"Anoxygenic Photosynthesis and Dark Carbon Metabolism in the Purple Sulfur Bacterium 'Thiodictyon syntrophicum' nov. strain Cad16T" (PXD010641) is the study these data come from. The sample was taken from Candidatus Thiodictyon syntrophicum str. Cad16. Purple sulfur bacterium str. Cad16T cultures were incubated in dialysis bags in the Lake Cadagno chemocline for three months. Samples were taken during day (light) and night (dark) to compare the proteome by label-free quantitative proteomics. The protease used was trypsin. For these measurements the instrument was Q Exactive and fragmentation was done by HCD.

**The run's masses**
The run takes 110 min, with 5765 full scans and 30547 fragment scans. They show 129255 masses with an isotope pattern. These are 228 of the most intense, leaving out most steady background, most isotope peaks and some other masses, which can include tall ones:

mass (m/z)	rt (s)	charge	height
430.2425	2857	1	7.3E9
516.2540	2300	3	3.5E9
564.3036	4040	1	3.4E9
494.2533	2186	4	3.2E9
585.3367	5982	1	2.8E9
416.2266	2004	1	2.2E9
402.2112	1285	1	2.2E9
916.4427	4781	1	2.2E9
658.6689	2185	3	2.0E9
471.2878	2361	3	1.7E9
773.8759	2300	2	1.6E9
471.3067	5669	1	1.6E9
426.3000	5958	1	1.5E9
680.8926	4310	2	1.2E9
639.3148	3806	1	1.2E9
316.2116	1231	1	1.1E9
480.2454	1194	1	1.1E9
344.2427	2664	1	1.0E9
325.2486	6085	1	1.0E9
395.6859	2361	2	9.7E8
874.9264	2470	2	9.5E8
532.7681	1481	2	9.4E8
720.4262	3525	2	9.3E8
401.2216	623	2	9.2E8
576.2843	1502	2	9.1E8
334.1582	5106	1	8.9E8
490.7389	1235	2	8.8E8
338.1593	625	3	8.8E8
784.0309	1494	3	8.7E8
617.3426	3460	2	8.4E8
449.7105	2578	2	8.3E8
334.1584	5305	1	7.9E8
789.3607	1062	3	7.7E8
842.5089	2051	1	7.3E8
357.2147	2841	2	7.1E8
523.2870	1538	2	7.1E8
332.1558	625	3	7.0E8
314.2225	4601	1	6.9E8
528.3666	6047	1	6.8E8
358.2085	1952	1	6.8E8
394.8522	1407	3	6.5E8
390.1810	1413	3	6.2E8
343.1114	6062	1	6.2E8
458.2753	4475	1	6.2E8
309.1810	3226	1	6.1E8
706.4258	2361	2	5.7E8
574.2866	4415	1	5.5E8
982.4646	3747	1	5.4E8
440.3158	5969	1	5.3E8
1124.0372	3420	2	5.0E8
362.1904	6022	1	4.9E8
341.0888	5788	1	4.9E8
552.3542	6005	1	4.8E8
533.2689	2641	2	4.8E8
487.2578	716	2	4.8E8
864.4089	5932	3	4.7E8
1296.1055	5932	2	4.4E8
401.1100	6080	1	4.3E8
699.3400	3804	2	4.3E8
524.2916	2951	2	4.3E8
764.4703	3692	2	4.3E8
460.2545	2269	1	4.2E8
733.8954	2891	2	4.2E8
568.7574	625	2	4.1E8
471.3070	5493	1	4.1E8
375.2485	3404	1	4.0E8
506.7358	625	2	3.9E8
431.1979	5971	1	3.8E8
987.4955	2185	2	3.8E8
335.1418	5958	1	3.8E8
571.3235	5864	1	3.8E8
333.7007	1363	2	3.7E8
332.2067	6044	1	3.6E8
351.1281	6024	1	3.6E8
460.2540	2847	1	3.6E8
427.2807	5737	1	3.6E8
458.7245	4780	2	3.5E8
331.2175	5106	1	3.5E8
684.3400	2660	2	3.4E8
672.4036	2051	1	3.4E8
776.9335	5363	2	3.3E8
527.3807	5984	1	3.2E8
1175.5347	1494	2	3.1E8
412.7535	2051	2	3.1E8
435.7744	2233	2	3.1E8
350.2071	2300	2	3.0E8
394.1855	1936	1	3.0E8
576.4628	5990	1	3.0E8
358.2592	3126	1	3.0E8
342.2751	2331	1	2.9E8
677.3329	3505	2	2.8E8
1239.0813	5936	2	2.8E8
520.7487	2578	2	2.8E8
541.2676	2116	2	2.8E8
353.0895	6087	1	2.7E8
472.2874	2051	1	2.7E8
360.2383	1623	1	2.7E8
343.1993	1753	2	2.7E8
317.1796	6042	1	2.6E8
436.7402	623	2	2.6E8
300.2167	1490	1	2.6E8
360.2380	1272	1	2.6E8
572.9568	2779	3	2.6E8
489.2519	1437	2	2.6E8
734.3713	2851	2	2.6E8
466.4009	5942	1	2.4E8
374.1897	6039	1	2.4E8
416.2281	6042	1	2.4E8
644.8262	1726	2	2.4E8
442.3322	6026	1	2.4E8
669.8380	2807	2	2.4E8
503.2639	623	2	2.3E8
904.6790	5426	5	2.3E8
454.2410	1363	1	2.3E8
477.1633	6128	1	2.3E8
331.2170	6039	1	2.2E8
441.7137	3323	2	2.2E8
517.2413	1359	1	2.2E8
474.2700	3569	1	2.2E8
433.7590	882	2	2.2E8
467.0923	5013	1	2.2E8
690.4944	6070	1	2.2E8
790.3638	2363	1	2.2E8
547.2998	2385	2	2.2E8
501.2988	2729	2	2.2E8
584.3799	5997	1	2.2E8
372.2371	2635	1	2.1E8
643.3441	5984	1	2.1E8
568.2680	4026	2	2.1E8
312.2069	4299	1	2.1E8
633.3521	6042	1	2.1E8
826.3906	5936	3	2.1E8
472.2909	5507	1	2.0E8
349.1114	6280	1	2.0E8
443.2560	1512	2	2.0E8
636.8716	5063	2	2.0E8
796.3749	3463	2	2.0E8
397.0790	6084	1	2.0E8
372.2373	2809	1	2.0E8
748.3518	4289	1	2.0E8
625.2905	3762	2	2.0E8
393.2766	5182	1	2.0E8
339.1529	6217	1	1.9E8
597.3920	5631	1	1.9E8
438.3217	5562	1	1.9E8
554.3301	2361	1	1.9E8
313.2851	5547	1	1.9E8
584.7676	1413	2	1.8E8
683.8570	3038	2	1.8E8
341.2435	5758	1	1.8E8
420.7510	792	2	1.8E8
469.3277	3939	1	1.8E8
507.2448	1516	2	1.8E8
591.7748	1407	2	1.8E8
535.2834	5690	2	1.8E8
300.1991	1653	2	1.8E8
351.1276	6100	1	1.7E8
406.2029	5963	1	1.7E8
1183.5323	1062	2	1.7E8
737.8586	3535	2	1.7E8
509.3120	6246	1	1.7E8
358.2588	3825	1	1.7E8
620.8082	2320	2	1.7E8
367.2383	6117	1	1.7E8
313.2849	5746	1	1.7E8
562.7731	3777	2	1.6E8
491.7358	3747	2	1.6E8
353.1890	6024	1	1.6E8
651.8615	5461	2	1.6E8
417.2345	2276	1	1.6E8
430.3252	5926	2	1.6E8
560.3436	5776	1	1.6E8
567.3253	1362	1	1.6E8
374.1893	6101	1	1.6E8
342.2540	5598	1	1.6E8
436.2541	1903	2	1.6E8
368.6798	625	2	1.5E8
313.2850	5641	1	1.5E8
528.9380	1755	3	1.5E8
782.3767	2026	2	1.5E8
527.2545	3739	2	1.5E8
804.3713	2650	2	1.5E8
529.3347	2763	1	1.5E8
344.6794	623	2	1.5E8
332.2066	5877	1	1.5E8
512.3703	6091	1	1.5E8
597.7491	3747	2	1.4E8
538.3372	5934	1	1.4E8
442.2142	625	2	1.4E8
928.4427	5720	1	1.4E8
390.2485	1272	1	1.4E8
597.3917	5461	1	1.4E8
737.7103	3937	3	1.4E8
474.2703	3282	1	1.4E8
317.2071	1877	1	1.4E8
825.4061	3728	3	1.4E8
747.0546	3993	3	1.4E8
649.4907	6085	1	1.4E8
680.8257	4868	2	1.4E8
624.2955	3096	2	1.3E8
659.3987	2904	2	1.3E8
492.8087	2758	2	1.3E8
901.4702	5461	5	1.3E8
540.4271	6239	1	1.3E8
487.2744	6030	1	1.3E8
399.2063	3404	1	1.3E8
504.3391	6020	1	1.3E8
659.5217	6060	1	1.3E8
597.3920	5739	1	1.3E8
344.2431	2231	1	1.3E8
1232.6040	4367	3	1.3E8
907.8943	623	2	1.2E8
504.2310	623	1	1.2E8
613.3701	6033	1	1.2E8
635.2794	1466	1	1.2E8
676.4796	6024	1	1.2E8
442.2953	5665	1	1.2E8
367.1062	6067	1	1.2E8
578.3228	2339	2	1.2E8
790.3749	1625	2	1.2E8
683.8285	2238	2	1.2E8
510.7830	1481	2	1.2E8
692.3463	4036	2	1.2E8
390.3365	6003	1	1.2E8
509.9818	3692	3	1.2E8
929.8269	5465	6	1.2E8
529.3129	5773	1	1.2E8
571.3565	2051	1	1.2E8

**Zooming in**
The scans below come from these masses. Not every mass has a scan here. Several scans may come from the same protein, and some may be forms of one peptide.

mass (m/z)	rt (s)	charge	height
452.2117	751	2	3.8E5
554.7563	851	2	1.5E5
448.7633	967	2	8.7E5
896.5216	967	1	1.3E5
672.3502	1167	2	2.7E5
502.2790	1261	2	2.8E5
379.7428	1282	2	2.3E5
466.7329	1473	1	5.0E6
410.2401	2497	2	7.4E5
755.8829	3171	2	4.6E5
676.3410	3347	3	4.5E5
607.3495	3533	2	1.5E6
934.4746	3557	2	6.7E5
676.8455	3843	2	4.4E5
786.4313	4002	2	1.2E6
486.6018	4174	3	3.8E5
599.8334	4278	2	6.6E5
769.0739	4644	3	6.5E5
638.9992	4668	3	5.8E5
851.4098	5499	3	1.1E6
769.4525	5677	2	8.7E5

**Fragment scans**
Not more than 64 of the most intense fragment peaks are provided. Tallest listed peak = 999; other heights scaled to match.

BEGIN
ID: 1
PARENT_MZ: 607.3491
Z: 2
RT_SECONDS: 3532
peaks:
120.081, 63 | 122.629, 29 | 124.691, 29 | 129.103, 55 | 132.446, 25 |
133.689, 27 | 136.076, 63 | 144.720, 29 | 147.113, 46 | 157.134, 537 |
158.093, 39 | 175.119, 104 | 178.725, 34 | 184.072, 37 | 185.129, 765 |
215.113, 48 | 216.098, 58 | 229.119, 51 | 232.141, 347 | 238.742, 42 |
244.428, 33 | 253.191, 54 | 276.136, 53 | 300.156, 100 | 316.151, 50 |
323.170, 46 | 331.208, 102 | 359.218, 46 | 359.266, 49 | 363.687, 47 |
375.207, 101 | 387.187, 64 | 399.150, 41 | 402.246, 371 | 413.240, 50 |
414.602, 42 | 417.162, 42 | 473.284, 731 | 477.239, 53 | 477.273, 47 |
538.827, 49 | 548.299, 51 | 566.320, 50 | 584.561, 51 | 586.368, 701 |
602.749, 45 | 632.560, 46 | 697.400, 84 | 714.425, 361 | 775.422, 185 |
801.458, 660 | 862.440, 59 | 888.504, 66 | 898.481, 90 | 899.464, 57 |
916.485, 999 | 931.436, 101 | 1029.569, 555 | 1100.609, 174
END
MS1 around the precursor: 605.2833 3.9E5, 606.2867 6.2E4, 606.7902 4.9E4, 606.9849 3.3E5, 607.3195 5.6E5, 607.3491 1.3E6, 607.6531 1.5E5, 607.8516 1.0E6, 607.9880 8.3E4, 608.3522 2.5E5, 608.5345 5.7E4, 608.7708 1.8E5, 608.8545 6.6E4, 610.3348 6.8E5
Explained peaks:
y1 +R 175.119
y2 +G 232.141
y3 +V 331.208
y4 +A 402.246
y5 +A 473.284
y6 +L 586.368
y7 +Q 714.425
y8 +S 801.458
y9 +D 916.485
y10 +L 1029.569
y11 +A 1100.609
b2 +LA 185.129
b4 +LD 413.240
y1-17 158.093
y2-17 215.113
y7-17 697.400
y9-18 898.481
y9-17 899.464
a2 157.134
internal SQ 216.098
internal LD 229.119
internal ALD 300.156
internal LDS 316.151
internal ALDS 387.187
Best hit: LALDSQLAAVGR
Estimated probability: 0.99
Competing matches: none in contention
Source protein: Multidrug ABC transporter ATP-binding protein (THSYN_04150, A0A2K8U5B7, Candidatus Thiodictyon)

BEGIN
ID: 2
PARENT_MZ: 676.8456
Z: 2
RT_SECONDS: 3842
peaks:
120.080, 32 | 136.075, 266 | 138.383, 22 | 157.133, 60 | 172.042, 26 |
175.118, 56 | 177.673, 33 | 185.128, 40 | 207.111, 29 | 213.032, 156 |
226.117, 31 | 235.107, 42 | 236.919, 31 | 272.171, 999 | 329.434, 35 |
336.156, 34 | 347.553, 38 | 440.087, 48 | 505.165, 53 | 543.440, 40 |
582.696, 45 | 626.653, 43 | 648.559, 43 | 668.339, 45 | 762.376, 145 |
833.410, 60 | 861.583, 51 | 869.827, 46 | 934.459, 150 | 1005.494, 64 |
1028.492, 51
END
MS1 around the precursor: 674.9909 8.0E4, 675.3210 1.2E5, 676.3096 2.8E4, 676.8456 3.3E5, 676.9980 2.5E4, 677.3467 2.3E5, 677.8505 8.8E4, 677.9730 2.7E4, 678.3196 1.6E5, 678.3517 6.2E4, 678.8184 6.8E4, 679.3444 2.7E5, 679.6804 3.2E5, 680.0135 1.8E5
Explained peaks:
y1 +R 175.118
y2 +P 272.171
y6 762.376
y7 +A 833.410
y8 +T 934.459
y9 +A 1005.494
b2 +AL 185.128
a2 157.133
internal YA-28 207.111
internal YA 235.107
internal YAT 336.156
imm. F 120.080
imm. Y 136.075
Best hit: ALYATAFEVDPR
Estimated probability: 0.99
Competing matches: none in contention
Source protein: Vitamin B12-dependent ribonucleotide reductase (THSYN_20610, A0A2K8UCF2, Candidatus Thiodictyon)

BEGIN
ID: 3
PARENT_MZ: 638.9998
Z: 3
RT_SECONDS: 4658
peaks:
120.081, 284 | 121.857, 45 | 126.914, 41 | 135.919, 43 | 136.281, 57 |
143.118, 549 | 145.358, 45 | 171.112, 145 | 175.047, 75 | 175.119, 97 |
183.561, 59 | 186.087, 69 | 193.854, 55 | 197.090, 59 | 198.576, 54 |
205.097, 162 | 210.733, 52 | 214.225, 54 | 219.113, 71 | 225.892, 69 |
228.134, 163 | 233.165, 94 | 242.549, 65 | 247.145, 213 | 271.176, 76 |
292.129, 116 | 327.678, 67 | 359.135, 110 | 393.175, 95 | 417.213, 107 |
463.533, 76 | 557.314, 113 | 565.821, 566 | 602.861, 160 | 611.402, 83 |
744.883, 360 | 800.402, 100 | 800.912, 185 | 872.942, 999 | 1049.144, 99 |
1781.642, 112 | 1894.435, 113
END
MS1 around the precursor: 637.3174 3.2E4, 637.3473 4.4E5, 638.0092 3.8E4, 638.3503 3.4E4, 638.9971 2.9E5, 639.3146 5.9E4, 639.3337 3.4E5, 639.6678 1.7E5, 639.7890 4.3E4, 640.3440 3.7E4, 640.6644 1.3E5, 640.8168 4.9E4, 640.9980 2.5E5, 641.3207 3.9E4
Explained peaks:
y1 +R 175.119
y4 +PER 557.314
y9(2+) 565.821
y12(2+) +GWD 744.883
y15(2+) +GAQ 872.942
b2 +AV 171.112
b3 +G 228.134
y13-17(2+) 800.402
a2 143.118
internal QG 186.087
internal FA 219.113
internal GWD 359.135
imm. F 120.081
Best hit: AVGAQGWDLFALEPERR
Estimated probability: 0.90
Competing matches: none in contention
Source protein: Multidrug ABC transporter ATP-binding protein (THSYN_04150, A0A2K8U5B7, Candidatus Thiodictyon)

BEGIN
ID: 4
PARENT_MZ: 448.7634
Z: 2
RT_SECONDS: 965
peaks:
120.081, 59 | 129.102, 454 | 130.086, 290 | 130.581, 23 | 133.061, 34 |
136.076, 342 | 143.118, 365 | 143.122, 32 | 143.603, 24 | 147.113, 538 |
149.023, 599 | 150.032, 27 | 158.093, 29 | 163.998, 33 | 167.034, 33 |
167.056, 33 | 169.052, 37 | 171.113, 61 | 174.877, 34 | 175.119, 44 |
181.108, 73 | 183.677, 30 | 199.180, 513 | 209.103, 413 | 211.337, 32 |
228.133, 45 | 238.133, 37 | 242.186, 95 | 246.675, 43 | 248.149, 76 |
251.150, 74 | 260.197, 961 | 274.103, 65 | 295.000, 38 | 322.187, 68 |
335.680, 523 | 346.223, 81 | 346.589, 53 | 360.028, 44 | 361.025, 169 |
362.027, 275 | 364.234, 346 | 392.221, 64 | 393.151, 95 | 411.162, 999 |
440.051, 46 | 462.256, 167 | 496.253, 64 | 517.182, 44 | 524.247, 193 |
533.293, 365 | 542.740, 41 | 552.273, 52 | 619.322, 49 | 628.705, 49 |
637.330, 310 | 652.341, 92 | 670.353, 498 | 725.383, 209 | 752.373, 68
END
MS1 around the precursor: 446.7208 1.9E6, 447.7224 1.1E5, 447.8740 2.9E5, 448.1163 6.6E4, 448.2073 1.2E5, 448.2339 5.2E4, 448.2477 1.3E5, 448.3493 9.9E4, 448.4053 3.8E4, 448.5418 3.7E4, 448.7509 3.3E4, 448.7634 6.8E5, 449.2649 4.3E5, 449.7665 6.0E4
Explained peaks:
y1 +K 147.113
y2 +L 260.197
y4 +SD 462.256
y5 +A 533.293
y6 +H 670.353
y6(2+) 335.680
y7(2+) +I 392.221
b3 +LIH 364.234
b6 +ASD 637.330
y1-18 129.102
y1-17 130.086
y2-18 242.186
y6-18 652.341
b3-18 346.223
b6-18 619.322
a2 199.180
internal HA-28 181.108
internal HA 209.103
internal IH 251.150
internal ASD 274.103
internal IHA 322.187
internal HASD 411.162
Best hit: LIHASDLK
Estimated probability: 0.99
Competing matches: none in contention
Source protein: Large ribosomal subunit protein bL35 (rpmI, A0A2K8UE23, Candidatus Thiodictyon)

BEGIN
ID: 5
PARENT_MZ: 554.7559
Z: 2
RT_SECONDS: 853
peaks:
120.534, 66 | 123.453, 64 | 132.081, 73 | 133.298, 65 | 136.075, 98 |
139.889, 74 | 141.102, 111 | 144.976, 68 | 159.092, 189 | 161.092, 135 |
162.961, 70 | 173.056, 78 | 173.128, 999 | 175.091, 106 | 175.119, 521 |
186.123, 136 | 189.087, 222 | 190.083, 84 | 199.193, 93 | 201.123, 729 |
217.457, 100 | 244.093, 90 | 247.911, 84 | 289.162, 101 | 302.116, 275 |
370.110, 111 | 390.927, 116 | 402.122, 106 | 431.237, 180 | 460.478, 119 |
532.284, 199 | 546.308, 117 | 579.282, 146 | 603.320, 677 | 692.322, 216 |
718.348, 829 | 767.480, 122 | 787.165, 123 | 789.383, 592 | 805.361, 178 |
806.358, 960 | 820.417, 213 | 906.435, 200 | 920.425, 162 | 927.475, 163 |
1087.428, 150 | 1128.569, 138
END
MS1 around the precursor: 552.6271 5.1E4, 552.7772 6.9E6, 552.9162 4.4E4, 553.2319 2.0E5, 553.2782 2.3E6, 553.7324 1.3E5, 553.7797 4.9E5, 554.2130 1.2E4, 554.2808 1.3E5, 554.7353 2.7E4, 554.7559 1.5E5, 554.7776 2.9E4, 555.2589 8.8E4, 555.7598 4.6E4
Explained peaks:
y1 +R 175.119
y2 +N 289.162
y4 +AA 431.237
y5 +T 532.284
y6 +A 603.320
y7 +D 718.348
y8 +A 789.383
y9 +M 920.425
b2 +ST 189.087
b3-18 302.116
a2 161.092
Best hit: STMADATAANR
Estimated probability: 0.99
Competing matches: none in contention
Source protein: Vitamin B12-dependent ribonucleotide reductase (THSYN_20610, A0A2K8UCF2, Candidatus Thiodictyon)

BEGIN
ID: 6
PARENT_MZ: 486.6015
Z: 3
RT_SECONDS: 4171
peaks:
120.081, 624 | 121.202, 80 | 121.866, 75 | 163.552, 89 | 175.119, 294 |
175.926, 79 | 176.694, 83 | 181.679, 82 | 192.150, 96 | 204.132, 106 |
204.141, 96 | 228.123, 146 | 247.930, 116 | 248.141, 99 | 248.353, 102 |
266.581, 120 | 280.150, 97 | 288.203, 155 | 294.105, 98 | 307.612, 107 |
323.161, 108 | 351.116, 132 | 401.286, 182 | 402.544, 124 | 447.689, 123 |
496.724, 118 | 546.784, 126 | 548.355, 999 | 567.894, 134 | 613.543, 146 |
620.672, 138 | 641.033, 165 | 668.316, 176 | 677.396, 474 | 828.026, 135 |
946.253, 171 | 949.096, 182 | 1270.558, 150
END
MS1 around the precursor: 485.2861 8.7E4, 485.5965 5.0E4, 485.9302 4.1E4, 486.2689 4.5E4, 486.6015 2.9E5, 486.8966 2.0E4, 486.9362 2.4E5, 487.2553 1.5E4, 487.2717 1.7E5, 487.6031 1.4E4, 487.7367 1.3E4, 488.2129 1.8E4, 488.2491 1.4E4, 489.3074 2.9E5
Explained peaks:
y1 +R 175.119
y2 +L 288.203
y3 +L 401.286
y4 +F 548.355
y5 +E 677.396
b6 668.316
imm. F 120.081
Best hit: FPHATNLEFLLR
Estimated probability: 0.99
Competing matches: none in contention
Source protein: Thioredoxin domain-containing protein (THSYN_09490, A0A2K8U6E8, Candidatus Thiodictyon)

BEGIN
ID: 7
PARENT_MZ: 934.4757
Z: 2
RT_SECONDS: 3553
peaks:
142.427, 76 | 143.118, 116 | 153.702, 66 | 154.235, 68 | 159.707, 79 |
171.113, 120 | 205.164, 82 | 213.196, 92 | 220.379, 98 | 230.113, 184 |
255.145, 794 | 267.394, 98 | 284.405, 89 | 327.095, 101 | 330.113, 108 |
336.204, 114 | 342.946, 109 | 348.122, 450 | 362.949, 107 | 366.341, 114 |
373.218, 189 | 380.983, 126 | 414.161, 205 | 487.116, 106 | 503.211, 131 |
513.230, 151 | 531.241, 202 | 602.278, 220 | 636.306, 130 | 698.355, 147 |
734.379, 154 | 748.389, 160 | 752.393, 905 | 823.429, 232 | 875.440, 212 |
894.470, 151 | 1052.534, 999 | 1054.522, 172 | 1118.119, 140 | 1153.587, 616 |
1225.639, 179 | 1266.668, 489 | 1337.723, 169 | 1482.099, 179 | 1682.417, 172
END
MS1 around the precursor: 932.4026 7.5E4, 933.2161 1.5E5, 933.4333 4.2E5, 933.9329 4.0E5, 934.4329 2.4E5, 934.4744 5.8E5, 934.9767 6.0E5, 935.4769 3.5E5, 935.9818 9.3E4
Explained peaks:
y2 +HV 255.145
y7 752.393
y8 +A 823.429
y9 +A 894.470
y11 +GT 1052.534
y12 +T 1153.587
y13 +L 1266.668
y14 +A 1337.723
y16(2+) +SA 748.389
b2 +AV 171.113
b6 531.241
b7 +A 602.278
y3-18 336.204
y7-18 734.379
b6-18 513.230
a2 143.118
internal SAA 230.113
Best hit: AVSDSAALTGTAAPTEAVHV
Estimated probability: 0.99
Competing matches: none in contention
Source protein: Multidrug ABC transporter ATP-binding protein (THSYN_04150, A0A2K8U5B7, Candidatus Thiodictyon)

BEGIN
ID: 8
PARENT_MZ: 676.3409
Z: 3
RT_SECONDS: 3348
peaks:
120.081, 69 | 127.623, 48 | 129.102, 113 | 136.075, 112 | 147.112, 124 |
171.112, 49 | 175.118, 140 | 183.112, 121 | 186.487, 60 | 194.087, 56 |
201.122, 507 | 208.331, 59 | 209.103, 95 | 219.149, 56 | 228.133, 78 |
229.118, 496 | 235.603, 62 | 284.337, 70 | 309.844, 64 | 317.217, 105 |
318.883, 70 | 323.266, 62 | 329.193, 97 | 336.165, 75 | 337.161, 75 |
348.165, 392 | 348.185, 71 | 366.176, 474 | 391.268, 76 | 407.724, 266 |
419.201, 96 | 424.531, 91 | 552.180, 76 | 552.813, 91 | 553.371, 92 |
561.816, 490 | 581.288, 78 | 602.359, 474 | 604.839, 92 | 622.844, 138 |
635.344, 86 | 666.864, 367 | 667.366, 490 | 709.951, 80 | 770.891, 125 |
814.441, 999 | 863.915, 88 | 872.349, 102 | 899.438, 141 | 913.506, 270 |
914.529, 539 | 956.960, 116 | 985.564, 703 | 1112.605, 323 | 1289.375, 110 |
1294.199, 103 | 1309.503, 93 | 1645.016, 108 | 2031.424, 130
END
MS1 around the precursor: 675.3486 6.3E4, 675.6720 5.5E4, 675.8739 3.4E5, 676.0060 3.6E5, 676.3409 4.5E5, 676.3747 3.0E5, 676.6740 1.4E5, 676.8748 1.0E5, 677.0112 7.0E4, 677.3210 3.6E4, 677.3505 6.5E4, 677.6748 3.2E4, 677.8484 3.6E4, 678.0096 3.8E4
Explained peaks:
y1 +R 175.118
y6 602.359
y8 +PD 814.441
y8(2+) 407.724
y9 +V 913.506
y11 +AQ 1112.605
y14(2+) +YQH 770.891
y16(2+) +AD 863.915
y17(2+) +A 899.438
y18(2+) +D 956.960
b2 +ID 229.118
a2 201.122
internal QHA 337.161
imm. Y 136.075
Best hit: IDAADYQHAQVPDAAALTR isolated at M+1
Estimated probability: 0.99
Competing matches: none in contention
Source protein: Tail-specific protease (THSYN_23220, A0A2K8UDK7, Candidatus Thiodictyon)

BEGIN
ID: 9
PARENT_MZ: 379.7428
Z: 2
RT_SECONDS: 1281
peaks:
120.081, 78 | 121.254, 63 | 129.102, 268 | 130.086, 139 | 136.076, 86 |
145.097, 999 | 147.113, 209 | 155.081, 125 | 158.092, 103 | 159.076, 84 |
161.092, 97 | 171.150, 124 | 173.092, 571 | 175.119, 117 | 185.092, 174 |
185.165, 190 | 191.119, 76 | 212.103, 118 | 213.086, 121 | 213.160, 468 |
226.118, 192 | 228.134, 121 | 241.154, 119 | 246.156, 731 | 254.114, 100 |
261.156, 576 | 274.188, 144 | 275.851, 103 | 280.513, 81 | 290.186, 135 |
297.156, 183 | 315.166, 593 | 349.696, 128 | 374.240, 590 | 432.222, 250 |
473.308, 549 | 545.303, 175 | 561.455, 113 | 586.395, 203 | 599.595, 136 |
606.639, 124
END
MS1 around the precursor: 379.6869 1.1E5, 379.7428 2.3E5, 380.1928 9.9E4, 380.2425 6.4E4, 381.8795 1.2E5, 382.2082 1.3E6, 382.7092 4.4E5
Explained peaks:
y1 +K 147.113
y2 +N 261.156
y3 +I 374.240
y4 +V 473.308
y5 +I 586.395
b2 +TA 173.092
y1-18 129.102
y1-17 130.086
b2-18 155.081
a2 145.097
internal IV-28 185.165
internal IV 213.160
internal IN 228.134
Best hit: TAIVINK
Estimated probability: 0.99
Competing matches: none in contention
Source protein: Tail-specific protease (THSYN_23220, A0A2K8UDK7, Candidatus Thiodictyon)

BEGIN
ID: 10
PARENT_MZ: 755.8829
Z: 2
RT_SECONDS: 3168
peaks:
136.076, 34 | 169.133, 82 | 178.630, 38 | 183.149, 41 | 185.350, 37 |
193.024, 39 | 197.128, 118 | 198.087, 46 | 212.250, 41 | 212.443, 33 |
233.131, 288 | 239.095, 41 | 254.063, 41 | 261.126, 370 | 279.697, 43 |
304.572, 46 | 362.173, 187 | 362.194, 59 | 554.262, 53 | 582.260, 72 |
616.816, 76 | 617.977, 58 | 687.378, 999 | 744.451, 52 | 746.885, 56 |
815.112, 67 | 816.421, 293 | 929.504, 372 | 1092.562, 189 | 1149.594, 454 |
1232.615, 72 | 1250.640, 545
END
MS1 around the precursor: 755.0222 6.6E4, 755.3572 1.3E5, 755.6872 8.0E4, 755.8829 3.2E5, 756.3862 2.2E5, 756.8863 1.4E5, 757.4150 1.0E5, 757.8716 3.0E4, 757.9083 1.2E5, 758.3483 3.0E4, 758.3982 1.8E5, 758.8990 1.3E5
Explained peaks:
y7 687.378
y8 +E 816.421
y9 +L 929.504
y10 +Y 1092.562
y11 +G 1149.594
y12 +T 1250.640
b2 +M(+15.99)L 261.126
b3 +T 362.173
b5 +GY 582.260
y12-18 1232.615
y12-18(2+) 616.816
b2-64 197.128
a2 233.131
a5 554.262
imm. Y 136.076
Best hit: M(+15.99)LTGYLEPSGGTIR
Estimated probability: 0.90
Competing matches: none in contention
Source protein: Multidrug ABC transporter ATP-binding protein (THSYN_04150, A0A2K8U5B7, Candidatus Thiodictyon)

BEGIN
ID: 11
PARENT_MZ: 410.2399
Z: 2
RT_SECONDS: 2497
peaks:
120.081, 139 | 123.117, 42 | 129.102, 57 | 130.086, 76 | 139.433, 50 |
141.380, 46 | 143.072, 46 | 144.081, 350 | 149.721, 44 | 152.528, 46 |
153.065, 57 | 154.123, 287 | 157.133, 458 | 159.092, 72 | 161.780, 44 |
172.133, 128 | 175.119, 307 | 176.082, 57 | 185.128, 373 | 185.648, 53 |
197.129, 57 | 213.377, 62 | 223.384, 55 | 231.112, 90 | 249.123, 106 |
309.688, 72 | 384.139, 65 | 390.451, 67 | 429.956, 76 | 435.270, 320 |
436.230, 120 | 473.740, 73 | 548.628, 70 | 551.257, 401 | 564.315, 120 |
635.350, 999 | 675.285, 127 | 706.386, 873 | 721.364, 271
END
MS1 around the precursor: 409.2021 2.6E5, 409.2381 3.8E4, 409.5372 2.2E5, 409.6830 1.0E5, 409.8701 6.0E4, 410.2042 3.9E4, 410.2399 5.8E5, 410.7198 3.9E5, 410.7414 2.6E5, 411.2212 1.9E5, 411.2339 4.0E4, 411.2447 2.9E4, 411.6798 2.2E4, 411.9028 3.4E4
Explained peaks:
y1 +R 175.119
y3 +FI 435.270
y4 +E 564.315
y5 +A 635.350
y6 +A 706.386
b2 +LA 185.128
a2 157.133
imm. F 120.081
Best hit: LAAEFIR
Estimated probability: 0.99
Competing matches: none in contention
Source protein: Thioredoxin domain-containing protein (THSYN_09490, A0A2K8U6E8, Candidatus Thiodictyon)

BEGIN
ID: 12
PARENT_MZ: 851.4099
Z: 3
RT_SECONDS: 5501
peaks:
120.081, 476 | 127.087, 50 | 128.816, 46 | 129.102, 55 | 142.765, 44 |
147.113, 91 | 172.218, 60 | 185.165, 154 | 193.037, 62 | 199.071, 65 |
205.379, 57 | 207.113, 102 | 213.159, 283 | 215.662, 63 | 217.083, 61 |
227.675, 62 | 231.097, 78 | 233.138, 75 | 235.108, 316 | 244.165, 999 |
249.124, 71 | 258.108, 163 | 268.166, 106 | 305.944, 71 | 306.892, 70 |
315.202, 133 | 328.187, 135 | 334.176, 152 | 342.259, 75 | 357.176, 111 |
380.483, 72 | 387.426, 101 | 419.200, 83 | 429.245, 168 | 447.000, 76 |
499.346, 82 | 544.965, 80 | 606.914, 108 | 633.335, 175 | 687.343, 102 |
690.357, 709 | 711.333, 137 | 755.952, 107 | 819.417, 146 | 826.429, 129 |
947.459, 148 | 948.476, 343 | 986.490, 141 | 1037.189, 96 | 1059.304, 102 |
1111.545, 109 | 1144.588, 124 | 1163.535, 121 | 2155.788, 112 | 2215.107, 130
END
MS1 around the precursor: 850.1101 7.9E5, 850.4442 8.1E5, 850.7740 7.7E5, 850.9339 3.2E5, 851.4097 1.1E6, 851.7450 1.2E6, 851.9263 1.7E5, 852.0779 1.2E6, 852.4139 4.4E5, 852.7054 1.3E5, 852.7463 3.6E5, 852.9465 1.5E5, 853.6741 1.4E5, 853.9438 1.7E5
Explained peaks:
y1 +K 147.113
y2 +P 244.165
y3 +A 315.202
y5 +GG 429.245
y7 +GF 633.335
y8 +G 690.357
y10 +EQ 947.459
y12 +DT 1163.535
b2 +VL 213.159
b3 +D 328.187
b8 826.429
y1-18 129.102
a2 185.165
internal TD-18 199.071
internal SF-28 207.113
internal TD 217.083
internal TE 231.097
internal SF 235.108
internal EQ 258.108
internal LNE 357.176
imm. F 120.081
Best hit: VLDAALNELTDSFDTEQGGFGGAPK
Estimated probability: 0.90
Competing matches: none in contention
Source protein: Thioredoxin domain-containing protein (THSYN_09490, A0A2K8U6E8, Candidatus Thiodictyon)

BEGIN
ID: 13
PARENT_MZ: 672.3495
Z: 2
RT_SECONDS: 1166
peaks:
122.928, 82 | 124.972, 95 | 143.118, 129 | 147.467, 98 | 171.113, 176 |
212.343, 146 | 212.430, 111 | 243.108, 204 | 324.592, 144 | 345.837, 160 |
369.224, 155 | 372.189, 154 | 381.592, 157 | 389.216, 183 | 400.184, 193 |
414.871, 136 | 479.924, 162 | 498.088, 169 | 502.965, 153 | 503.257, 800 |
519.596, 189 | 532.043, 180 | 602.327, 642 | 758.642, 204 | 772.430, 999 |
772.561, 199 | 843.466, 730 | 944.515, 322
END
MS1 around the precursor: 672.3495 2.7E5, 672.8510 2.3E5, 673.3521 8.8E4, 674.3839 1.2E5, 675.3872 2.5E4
Explained peaks:
y4 389.216
y5 +N 503.257
y6 +V 602.327
y8 +VA 772.430
y9 +A 843.466
y10 +T 944.515
b2 +VA 171.113
b4 +ND 400.184
y4-17 372.189
a2 143.118
internal NQ 243.108
Best hit: VANDTAVAVNQGGK
Estimated probability: 0.99
Competing matches: none in contention
Source protein: Vitamin B12-dependent ribonucleotide reductase (THSYN_20610, A0A2K8UCF2, Candidatus Thiodictyon)

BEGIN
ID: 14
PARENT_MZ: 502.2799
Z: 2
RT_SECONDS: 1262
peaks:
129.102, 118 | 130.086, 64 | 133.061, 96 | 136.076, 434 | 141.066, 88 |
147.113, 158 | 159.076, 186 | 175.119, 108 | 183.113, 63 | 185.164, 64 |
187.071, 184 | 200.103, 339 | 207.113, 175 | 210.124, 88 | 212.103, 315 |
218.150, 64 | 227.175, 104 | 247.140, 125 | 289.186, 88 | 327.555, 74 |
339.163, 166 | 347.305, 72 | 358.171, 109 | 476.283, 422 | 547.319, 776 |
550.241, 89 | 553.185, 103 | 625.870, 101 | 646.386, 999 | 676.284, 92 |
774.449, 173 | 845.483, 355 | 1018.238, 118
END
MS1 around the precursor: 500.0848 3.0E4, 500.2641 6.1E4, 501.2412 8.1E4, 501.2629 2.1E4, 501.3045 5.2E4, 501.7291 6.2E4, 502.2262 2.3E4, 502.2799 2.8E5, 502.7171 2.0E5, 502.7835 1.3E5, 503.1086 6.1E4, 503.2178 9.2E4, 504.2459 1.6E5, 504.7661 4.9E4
Explained peaks:
y1 +R 175.119
y4 +TLS 476.283
y5 +A 547.319
y6 +V 646.386
y7 +Q 774.449
y8 +A 845.483
b2 +AS 159.076
b4 +AQ 358.171
b2-18 141.066
b3-18 212.103
internal AQ 200.103
Best hit: ASAQVATLSR
Estimated probability: 0.99
Competing matches: none in contention
Source protein: Multidrug ABC transporter ATP-binding protein (THSYN_04150, A0A2K8U5B7, Candidatus Thiodictyon)

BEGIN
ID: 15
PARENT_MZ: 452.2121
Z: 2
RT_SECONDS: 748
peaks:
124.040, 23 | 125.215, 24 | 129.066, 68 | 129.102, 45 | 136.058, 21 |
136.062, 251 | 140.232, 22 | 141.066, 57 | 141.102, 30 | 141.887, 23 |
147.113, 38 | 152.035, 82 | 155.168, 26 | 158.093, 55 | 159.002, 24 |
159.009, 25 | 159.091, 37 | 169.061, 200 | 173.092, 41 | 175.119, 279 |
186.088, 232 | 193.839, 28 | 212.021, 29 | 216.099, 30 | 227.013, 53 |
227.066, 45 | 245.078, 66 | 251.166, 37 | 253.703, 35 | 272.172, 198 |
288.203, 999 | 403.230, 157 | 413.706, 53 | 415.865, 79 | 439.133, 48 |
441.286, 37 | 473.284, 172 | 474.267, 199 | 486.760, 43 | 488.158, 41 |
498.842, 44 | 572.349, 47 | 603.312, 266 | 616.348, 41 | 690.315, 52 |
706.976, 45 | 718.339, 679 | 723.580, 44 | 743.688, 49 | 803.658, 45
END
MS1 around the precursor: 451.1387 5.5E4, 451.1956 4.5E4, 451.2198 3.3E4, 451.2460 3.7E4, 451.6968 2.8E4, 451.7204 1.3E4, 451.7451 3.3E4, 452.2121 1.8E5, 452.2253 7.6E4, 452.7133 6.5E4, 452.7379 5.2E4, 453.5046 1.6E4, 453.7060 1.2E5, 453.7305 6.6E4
Explained peaks:
y1 +R 175.119
y2 +L 288.203
y3 +D 403.230
y4 +A 474.267
y5 +E 603.312
y6 +D 718.339
b2 +GQ 186.088
b2-17 169.061
a2 158.093
internal DE-18 227.066
internal DE 245.078
Best hit: GQDEADLR
Estimated probability: 0.99
Competing matches: none in contention
Source protein: Putative restriction endonuclease domain-containing protein (THSYN_05130, A0A2K8U4D2, Candidatus Thiodictyon)

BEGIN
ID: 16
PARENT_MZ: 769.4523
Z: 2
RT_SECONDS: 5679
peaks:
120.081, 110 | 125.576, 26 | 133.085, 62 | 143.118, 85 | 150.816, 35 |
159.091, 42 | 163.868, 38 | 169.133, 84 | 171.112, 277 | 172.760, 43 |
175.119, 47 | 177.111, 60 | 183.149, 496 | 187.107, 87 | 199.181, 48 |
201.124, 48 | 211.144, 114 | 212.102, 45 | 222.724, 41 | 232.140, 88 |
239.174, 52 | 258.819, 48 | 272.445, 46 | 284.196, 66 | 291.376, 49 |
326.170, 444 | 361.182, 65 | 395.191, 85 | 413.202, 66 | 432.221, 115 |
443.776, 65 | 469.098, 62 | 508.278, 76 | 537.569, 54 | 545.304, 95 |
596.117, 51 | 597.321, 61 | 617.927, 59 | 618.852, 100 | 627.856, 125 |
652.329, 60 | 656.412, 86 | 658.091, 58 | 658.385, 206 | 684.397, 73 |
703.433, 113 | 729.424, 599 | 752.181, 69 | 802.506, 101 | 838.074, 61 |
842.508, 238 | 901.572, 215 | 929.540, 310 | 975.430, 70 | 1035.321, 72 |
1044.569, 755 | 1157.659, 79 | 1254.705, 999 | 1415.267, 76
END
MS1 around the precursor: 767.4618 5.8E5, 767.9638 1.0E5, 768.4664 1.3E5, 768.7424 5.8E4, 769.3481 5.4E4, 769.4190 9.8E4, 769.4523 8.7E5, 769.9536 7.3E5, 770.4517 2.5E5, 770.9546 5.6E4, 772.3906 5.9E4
Explained peaks:
y1 +R 175.119
y2 +G 232.140
y3 +E 361.182
y4 +A 432.221
y5 +L 545.304
y6 +L 658.385
y7 +A 729.424
y8 +I 842.508
y9 +S 929.540
y10 +D 1044.569
y11 +I 1157.659
y12 +P 1254.705
y12(2+) 627.856
y13(2+) +L 684.397
b2 +GI 171.112
b3 +L 284.196
y12-18(2+) 618.852
a2 143.118
internal LP-28 183.149
internal SI 201.124
internal LP 211.144
internal PID 326.170
internal PIDS 413.202
internal PIDSIA 597.321
Best hit: GILPIDSIALLAEGR
Estimated probability: 0.99
Competing matches: none in contention
Source protein: Vitamin B12-dependent ribonucleotide reductase (THSYN_20610, A0A2K8UCF2, Candidatus Thiodictyon)

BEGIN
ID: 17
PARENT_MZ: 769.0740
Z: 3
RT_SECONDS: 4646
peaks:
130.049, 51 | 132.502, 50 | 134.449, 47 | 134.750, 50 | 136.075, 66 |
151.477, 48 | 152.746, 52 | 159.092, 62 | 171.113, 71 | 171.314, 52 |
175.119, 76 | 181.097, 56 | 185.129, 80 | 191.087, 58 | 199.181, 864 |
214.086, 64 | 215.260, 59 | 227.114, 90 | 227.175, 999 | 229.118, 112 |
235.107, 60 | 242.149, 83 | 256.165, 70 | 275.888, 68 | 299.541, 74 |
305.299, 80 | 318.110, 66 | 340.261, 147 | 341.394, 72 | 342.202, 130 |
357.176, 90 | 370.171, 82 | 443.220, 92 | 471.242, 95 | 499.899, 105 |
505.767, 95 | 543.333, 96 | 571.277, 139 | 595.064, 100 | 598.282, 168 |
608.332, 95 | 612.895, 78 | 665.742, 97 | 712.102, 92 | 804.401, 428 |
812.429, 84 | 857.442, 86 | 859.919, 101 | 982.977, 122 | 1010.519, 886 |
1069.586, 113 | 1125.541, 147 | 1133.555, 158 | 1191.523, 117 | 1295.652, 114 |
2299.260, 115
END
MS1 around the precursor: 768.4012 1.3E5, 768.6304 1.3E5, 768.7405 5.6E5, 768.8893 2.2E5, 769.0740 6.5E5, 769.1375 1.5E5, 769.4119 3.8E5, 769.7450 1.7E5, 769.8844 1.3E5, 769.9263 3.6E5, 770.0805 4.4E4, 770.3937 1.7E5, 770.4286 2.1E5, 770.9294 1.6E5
Explained peaks:
y1 +R 175.119
y3 +HM 443.220
y4 +Q 571.277
y6 +QI 812.429
y8 +PT 1010.519
y8(2+) 505.767
y9 +D 1125.541
y11 +GL 1295.652
y14(2+) +PTN 804.401
y17(2+) +LDE 982.977
b2 +IL 227.175
b3 +I 340.261
y15-18(2+) 859.919
a2 199.181
internal GL 171.113
internal LD 229.118
internal QI 242.149
internal ILD 342.202
internal PTNG 370.171
internal ILDE 471.242
internal PTNGLD 598.282
Best hit: ILILDEPTNGLDPTQIQHMR isolated at M+1
Estimated probability: 0.99
Competing matches: none in contention
Source protein: Multidrug ABC transporter ATP-binding protein (THSYN_04150, A0A2K8U5B7, Candidatus Thiodictyon)

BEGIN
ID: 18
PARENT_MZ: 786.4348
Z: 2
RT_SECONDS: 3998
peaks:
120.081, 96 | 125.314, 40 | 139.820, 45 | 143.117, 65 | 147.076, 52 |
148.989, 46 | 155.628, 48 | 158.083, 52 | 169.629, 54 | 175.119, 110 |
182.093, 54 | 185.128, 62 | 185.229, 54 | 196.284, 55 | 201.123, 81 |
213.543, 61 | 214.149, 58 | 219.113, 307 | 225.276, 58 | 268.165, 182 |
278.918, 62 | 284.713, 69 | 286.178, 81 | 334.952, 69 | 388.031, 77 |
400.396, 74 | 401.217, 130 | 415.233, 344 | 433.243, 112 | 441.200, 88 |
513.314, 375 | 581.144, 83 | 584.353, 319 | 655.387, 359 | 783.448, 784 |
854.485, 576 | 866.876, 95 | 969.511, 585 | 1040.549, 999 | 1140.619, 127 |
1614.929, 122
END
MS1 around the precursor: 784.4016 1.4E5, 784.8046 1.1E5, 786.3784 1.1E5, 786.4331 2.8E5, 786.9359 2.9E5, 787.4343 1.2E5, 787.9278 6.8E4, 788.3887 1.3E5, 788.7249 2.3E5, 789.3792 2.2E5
Explained peaks:
y1 +R 175.119
y5 513.314
y6 +A 584.353
y7 +A 655.387
y9 +GA 783.448
y10 +A 854.485
y11 +D 969.511
y12 +A 1040.549
b2 +FA 219.113
b4 +LT 433.243
b4-18 415.233
internal AL 185.128
internal TV 201.123
internal PAV 268.165
internal ALT 286.178
imm. F 120.081
Best hit: FALTVADAGAAAPAVAR
Estimated probability: 0.99
Competing matches: none in contention
Source protein: Multidrug ABC transporter ATP-binding protein (THSYN_04150, A0A2K8U5B7, Candidatus Thiodictyon)

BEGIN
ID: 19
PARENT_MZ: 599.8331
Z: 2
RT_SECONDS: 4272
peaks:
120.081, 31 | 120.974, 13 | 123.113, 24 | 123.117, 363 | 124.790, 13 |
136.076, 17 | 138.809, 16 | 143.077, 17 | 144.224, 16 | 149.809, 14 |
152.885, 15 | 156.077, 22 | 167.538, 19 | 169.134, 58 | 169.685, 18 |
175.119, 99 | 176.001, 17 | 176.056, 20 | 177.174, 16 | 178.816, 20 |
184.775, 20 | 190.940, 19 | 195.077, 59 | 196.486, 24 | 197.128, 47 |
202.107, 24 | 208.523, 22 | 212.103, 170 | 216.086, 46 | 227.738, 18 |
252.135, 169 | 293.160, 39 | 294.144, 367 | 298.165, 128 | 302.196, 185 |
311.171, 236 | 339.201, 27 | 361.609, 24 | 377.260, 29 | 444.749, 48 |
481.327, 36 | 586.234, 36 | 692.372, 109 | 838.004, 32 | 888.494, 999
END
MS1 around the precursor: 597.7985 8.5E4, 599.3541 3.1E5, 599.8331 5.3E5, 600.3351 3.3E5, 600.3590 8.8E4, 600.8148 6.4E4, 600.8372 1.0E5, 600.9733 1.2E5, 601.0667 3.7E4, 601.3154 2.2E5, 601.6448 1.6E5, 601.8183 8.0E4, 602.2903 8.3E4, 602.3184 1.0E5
Explained peaks:
y1 +R 175.119
y6 692.372
y8 +PV 888.494
y8(2+) 444.749
b2 +NP 212.103
b3 +V 311.171
b2-17 195.077
b3-18 293.160
b3-17 294.144
internal PV-28 169.134
internal PV 197.128
internal PVAA 339.201
imm. F 120.081
Best hit: NPVPVAALFDR
Estimated probability: 0.90
Competing matches: none in contention
Source protein: Putative restriction endonuclease domain-containing protein (THSYN_05130, A0A2K8U4D2, Candidatus Thiodictyon)

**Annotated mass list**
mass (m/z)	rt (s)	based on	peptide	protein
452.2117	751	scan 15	GQDEADLR	Putative restriction endonuclease domain-containing protein (A0A2K8U4D2)
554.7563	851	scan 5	STMADATAANR	Vitamin B12-dependent ribonucleotide reductase (A0A2K8UCF2)
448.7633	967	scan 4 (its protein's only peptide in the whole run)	LIHASDLK	rpmI (rests on one peptide)
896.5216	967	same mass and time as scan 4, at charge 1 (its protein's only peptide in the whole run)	LIHASDLK	rpmI (rests on one peptide)
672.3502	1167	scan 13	VANDTAVAVNQGGK	Vitamin B12-dependent ribonucleotide reductase (A0A2K8UCF2)
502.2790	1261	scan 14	ASAQVATLSR	Multidrug ABC transporter ATP-binding protein (A0A2K8U5B7)
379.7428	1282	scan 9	TAIVINK	Tail-specific protease (A0A2K8UDK7)
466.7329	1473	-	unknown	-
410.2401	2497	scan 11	LAAEFIR	Thioredoxin domain-containing protein (A0A2K8U6E8)
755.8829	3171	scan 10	M(+15.99)LTGYLEPSGGTIR	Multidrug ABC transporter ATP-binding protein (A0A2K8U5B7)
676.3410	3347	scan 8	IDAADYQHAQVPDAAALTR isolated at M+1	Tail-specific protease (A0A2K8UDK7)
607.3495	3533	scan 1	LALDSQLAAVGR	Multidrug ABC transporter ATP-binding protein (A0A2K8U5B7)
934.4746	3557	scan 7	AVSDSAALTGTAAPTEAVHV	Multidrug ABC transporter ATP-binding protein (A0A2K8U5B7)
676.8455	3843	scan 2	ALYATAFEVDPR	Vitamin B12-dependent ribonucleotide reductase (A0A2K8UCF2)
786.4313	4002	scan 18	FALTVADAGAAAPAVAR	Multidrug ABC transporter ATP-binding protein (A0A2K8U5B7)
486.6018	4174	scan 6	FPHATNLEFLLR	Thioredoxin domain-containing protein (A0A2K8U6E8)
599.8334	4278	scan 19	NPVPVAALFDR	Putative restriction endonuclease domain-containing protein (A0A2K8U4D2)
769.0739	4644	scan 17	ILILDEPTNGLDPTQIQHMR isolated at M+1	Multidrug ABC transporter ATP-binding protein (A0A2K8U5B7)
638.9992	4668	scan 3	AVGAQGWDLFALEPERR	Multidrug ABC transporter ATP-binding protein (A0A2K8U5B7)
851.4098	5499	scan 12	VLDAALNELTDSFDTEQGGFGGAPK	Thioredoxin domain-containing protein (A0A2K8U6E8)
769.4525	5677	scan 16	GILPIDSIALLAEGR	Vitamin B12-dependent ribonucleotide reductase (A0A2K8UCF2)

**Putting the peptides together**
- Scans 1, 3, 7, 10, 14, 17 and 18: 7 peptides of Multidrug ABC transporter ATP-binding protein (THSYN_04150, A0A2K8U5B7, Candidatus Thiodictyon). These scans cover residues 46-59, 126-135, 153-172, 209-220, 260-293 and 301-320 of its 320 residues.
- Scans 2, 5, 13 and 16: 4 peptides of Vitamin B12-dependent ribonucleotide reductase (THSYN_20610, A0A2K8UCF2, Candidatus Thiodictyon). These scans cover residues 444-457, 733-747, 858-869 and 929-939 of its 974 residues.
- Scans 6, 11 and 12: 3 peptides of Thioredoxin domain-containing protein (THSYN_09490, A0A2K8U6E8, Candidatus Thiodictyon). These scans cover residues 189-225 and 586-592 of its 684 residues.
- Scans 8 and 9: 2 peptides of Tail-specific protease (THSYN_23220, A0A2K8UDK7, Candidatus Thiodictyon). These scans cover residues 42-48 and 567-585 of its 699 residues.
- Scans 15 and 19: 2 peptides of Putative restriction endonuclease domain-containing protein (THSYN_05130, A0A2K8U4D2, Candidatus Thiodictyon). These scans cover residues 109-116 and 167-177 of its 284 residues.